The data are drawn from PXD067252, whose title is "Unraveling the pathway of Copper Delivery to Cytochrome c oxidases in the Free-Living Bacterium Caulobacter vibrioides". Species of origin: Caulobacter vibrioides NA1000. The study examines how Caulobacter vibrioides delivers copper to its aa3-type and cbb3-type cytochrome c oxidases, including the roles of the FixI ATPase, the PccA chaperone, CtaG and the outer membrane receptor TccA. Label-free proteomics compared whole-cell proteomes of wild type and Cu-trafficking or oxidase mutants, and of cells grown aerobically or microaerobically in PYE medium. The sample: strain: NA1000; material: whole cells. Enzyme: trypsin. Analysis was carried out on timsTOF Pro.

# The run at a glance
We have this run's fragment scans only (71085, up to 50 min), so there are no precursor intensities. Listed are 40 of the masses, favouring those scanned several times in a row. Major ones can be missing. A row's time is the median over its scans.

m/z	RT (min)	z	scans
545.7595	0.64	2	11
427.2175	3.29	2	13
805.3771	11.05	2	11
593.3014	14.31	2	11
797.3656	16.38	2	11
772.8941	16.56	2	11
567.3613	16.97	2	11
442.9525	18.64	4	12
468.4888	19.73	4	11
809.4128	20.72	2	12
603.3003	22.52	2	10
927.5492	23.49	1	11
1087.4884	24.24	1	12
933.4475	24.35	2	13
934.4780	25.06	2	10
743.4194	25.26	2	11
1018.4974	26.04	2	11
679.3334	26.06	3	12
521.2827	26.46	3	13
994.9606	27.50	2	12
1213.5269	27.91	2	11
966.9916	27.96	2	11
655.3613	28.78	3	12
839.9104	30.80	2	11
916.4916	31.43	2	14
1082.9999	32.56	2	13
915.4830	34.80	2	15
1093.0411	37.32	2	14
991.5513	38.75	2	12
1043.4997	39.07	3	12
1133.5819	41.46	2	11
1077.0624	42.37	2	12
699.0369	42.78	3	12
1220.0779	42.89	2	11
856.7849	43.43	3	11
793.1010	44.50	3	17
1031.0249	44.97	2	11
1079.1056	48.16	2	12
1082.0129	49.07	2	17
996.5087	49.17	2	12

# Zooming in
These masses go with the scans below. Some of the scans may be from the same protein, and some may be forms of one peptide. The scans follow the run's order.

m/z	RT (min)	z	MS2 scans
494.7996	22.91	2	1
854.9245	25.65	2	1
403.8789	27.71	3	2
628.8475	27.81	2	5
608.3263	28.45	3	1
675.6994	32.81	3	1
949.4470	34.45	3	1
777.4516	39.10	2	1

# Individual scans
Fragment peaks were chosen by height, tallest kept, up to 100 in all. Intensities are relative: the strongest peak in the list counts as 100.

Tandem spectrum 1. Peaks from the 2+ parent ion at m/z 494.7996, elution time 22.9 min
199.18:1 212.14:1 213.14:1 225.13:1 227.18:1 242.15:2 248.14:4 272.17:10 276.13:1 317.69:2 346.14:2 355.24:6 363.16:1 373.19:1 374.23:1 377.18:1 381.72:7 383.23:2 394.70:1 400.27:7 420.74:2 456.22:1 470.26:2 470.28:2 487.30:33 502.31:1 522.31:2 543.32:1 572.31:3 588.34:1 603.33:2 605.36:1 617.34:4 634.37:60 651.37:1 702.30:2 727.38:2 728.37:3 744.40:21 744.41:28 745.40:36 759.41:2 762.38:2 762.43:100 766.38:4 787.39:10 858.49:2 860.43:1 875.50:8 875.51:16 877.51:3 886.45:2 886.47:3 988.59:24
Proposed sequence: IIQFSKPR, 99%
From: Metallophosphatase family protein (CCNA_00167, A0A0H3C3X6)
Peak assignments: b2 227.18, internal IQ 242.15, internal QF-CO 248.14, y2 272.17, internal QF 276.13, b3 355.24, y6++ 381.72, y3-NH3 383.23, y3 400.27, y4-NH3 470.28, y4 487.30, b4 502.31, b5-NH3 572.31, y5-NH3 617.34, y5 634.37, y6-H2O 744.41, y6-NH3 745.40, y6 762.43, y7-NH3 858.49, y7 875.51, precursor 988.59

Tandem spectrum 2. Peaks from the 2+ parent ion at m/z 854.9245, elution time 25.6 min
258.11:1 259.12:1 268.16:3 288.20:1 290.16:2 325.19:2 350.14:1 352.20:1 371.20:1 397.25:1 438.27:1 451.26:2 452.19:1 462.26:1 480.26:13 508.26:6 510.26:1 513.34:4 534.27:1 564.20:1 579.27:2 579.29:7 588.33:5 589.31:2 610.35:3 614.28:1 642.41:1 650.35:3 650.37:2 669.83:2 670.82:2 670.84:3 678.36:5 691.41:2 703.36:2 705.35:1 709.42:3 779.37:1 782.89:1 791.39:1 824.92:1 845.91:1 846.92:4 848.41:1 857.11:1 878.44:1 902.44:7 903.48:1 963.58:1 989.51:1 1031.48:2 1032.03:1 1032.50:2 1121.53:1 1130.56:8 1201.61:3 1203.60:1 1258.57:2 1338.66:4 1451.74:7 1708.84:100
Proposed sequence: GAELHAVEAQDHYLR, 99%
From: LytTr DNA-binding domain protein (CCNA_00333, A0A0H3C5M7)
Peak assignments: b3 258.11, y2 288.20, b4 371.20, y3 451.26, internal AQDH 452.19, a5 480.26, b5 508.26, b6 579.29, y4 588.33, y11++ 669.83, b7 678.36, y5 703.36, precursor-H2O++ 845.91, b9 878.44, y7 902.44, y8 1031.48, b11 1121.53, y9 1130.56, y10 1201.61, b12 1258.57, y11 1338.66, y12 1451.74, precursor 1708.84

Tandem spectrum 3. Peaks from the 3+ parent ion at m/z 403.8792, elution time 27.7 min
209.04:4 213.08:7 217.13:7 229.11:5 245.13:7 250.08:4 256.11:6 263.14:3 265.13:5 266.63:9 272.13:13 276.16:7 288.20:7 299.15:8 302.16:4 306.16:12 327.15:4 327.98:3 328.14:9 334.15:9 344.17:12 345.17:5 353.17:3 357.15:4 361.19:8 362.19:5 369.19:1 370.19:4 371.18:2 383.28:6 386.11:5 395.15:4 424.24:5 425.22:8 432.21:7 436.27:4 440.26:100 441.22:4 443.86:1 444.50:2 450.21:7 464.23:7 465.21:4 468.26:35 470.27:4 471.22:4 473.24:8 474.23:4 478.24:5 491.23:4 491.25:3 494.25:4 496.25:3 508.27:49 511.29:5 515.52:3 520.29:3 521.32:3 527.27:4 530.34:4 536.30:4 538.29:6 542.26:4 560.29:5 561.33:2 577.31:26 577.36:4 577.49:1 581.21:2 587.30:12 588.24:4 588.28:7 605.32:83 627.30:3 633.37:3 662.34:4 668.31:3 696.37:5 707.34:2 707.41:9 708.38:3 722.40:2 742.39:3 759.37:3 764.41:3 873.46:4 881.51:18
Proposed sequence: RDPVHPFWR, 99%
From: Ceramide reductase (cerR, A0A0H3C8X7)
Peak assignments: b2 272.13, y2-NH3 344.17, y2 361.19, b3 369.19, b7++ 425.22, a4 440.26, b4 468.26, y3-NH3 491.23, y3 508.27, y8++ 527.27, b5-H2O 587.30, b5-NH3 588.28, b5 605.32, y5 742.39

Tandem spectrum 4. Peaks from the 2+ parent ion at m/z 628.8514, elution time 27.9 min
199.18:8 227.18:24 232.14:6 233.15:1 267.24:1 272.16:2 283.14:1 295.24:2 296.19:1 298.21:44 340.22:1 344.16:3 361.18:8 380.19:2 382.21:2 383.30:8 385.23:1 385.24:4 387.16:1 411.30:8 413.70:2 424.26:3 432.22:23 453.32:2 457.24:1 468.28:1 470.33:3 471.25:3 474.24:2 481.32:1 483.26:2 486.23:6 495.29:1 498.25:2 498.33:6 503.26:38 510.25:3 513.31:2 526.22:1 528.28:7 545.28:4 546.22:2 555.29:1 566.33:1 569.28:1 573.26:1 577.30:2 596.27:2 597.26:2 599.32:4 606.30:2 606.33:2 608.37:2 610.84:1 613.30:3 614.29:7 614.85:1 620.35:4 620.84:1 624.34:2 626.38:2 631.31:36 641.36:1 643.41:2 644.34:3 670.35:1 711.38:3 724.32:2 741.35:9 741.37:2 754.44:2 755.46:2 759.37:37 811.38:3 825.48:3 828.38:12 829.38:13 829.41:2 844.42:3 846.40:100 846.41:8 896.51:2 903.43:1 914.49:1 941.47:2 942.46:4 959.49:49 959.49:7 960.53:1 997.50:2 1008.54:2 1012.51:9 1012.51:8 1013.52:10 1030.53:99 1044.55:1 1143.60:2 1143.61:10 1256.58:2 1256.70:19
Proposed sequence: LIALSQQAAEGR, 99%
From: Metallophosphatase family protein (CCNA_00167, A0A0H3C3X6)
Peak assignments: a2 199.18, b2 227.18, y2 232.14, internal ALS 272.16, b3 298.21, y3-NH3 344.16, y3 361.18, y7++ 380.19, a4 383.30, internal IALS 385.24, b4 411.30, y4 432.22, internal LSQQ 457.24, a5 470.33, y9-H2O++ 471.25, y5-NH3 486.23, b5 498.33, y5 503.26, b6-H2O 608.37, y6-H2O 613.30, y6-NH3 614.29, b6 626.38, y6 631.31, y7-H2O 741.37, b7 754.44, y7 759.37, b8 825.48, y8-H2O 828.38, y8-NH3 829.38, y8 846.40, b9 896.51, y9-H2O 941.47, y9-NH3 942.46, y9 959.49, b10-NH3 1008.54, y10-H2O 1012.51, y10 1030.53, y11 1143.61, precursor 1256.70

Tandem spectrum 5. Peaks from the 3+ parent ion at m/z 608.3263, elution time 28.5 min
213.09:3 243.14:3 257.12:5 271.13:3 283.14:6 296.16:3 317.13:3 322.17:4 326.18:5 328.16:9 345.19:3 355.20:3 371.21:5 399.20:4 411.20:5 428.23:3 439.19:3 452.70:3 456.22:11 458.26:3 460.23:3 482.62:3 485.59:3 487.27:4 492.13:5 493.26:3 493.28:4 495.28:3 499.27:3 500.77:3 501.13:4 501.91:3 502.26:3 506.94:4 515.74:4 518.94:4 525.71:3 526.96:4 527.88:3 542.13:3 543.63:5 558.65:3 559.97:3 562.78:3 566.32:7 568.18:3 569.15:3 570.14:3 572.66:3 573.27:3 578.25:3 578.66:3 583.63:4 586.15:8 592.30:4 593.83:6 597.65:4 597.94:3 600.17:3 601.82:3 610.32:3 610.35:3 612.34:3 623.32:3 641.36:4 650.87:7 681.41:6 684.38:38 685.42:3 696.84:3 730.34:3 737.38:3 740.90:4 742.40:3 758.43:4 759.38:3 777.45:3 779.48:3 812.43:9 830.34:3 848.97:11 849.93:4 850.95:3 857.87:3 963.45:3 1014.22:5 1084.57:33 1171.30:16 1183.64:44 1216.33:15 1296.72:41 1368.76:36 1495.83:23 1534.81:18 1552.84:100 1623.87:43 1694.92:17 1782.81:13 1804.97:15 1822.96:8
Proposed sequence: GAAAGQAIVSC[Carbamidomethyl]RPQLPAR, 99%
From: Holdfast attachment protein (hfaE, A0A0H3C9U6)
Peak assignments: y3-NH3 326.18, b5 328.16, a6 428.23, b6-NH3 439.19, b6 456.22, y8++ 499.27, b12-H2O++ 562.78, b8-NH3 623.32, y6 681.41, y12++ 684.38, y15++ 812.43, y9 1084.57, y10 1183.64, y11 1296.72, y13 1495.83, y14-H2O 1534.81, y14 1552.84, y15 1623.87, y16 1694.92

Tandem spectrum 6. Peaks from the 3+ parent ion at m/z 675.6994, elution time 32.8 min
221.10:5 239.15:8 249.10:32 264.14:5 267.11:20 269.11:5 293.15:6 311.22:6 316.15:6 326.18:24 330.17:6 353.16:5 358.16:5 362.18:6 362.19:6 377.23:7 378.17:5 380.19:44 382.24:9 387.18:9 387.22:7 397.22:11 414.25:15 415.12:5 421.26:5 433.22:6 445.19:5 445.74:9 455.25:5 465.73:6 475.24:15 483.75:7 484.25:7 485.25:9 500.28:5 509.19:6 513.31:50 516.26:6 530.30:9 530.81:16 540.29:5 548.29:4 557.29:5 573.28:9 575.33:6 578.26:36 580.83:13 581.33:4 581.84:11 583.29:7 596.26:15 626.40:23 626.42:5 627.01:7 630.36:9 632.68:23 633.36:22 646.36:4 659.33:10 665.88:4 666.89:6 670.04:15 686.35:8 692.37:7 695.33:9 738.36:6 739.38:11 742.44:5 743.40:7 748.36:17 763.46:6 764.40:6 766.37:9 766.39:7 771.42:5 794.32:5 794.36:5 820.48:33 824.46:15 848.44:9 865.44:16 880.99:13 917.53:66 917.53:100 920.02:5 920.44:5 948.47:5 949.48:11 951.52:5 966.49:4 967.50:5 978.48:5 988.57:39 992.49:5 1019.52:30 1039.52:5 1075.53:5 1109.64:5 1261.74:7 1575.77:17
Proposed sequence: EHLTDVAVTAAPGHLVAPAR, 99%
From: Deoxyribodipyrimidine photo-lyase (CCNA_01495, A0A0H3C7H5)
Peak assignments: b2-H2O 249.10, b2 267.11, y3-NH3 326.18, internal LTD 330.17, b3-H2O 362.18, b3 380.19, y7++ 382.24, y4-NH3 397.22, y4 414.25, b8++ 433.22, b9++ 483.75, b9++ iso1 484.25, y5 513.31, y11++ 530.30, internal PGHLVA 575.33, b5-H2O 578.26, y12++ 580.83, y6 626.40, y13++ 630.36, y19+++ 632.68, y14++ 665.88, b6 695.33, b7-H2O 748.36, y7 763.46, b7 766.37, y8 820.48, b8 865.44, y9 917.53, b9-H2O 948.47, b9 966.49, b9 iso1 967.50, y10 988.57, b10-H2O 1019.52

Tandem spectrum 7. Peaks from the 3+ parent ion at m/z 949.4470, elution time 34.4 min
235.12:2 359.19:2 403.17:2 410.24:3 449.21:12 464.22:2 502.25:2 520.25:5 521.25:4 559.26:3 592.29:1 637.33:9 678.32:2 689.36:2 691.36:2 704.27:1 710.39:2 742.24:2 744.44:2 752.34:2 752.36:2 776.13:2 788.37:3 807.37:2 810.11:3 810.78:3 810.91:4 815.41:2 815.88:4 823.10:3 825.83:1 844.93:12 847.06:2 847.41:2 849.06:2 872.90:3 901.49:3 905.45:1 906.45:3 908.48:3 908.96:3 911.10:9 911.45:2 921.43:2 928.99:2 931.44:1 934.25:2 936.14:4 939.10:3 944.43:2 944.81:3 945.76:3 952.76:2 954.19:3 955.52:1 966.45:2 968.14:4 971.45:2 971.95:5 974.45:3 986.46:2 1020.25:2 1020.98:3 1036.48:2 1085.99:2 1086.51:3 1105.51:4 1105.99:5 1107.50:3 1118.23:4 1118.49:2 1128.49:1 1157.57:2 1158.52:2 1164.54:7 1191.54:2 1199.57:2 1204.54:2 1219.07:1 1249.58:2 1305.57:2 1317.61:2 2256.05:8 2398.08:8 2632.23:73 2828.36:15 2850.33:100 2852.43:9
Proposed sequence: DVPHAASQVTPDREIDEAYDGELYR, 90%
From: Holdfast attachment protein (hfaE, A0A0H3C9U6)
Peak assignments: b4 449.21, b5 520.25, internal PHAASQ 592.29, y5 637.33, b7 678.32, y6 752.36, b8-H2O 788.37, b9 905.45, y24+++ 911.10, b18++ 966.45, y16++ 971.45, y8 986.46, y17++ 1020.98, b11-NH3 1086.51, b20++ 1105.51, y21++ 1199.57, y19 2256.05, y21 2398.08, y23 2632.23

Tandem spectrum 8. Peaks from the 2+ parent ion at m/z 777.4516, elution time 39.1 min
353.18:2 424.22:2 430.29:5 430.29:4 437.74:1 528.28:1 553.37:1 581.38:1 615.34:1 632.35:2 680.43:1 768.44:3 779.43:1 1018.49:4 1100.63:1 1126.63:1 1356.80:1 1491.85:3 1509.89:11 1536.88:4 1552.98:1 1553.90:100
Proposed sequence: TPVLGLVELSDVRR, 90%
From: Ceramide reductase (cerR, A0A0H3C8X7)
Peak assignments: y3 430.29, y7++ 437.74, y4-NH3 528.28, b6 581.38, y5-NH3 615.34, y5 632.35, b7 680.43, precursor-H2O++ 768.44, y10-NH3 1126.63

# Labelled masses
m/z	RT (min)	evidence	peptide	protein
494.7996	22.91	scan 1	IIQFSKPR	Metallophosphatase family protein (A0A0H3C3X6)
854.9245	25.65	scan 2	GAELHAVEAQDHYLR	LytTr DNA-binding domain protein (A0A0H3C5M7)
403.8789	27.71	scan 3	RDPVHPFWR	cerR
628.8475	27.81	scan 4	LIALSQQAAEGR	Metallophosphatase family protein (A0A0H3C3X6)
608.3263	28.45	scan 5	GAAAGQAIVSC[Carbamidomethyl]RPQLPAR	hfaE
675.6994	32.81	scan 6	EHLTDVAVTAAPGHLVAPAR	Deoxyribodipyrimidine photo-lyase (A0A0H3C7H5)
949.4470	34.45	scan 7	DVPHAASQVTPDREIDEAYDGELYR	hfaE
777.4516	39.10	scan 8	TPVLGLVELSDVRR	cerR

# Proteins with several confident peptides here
- Scans 1 and 4: 2 peptides of Metallophosphatase family protein (CCNA_00167, A0A0H3C3X6). These scans cover residues 85-96 and 260-267 of its 269 residues.
- Scans 3 and 8: 2 peptides of Ceramide reductase (cerR, A0A0H3C8X7). These scans cover residues 39-47 and 201-214 of its 317 residues.
- Scans 5 and 7: 2 peptides of Holdfast attachment protein (hfaE, A0A0H3C9U6). These scans cover residues 171-195 and 237-254 of its 309 residues.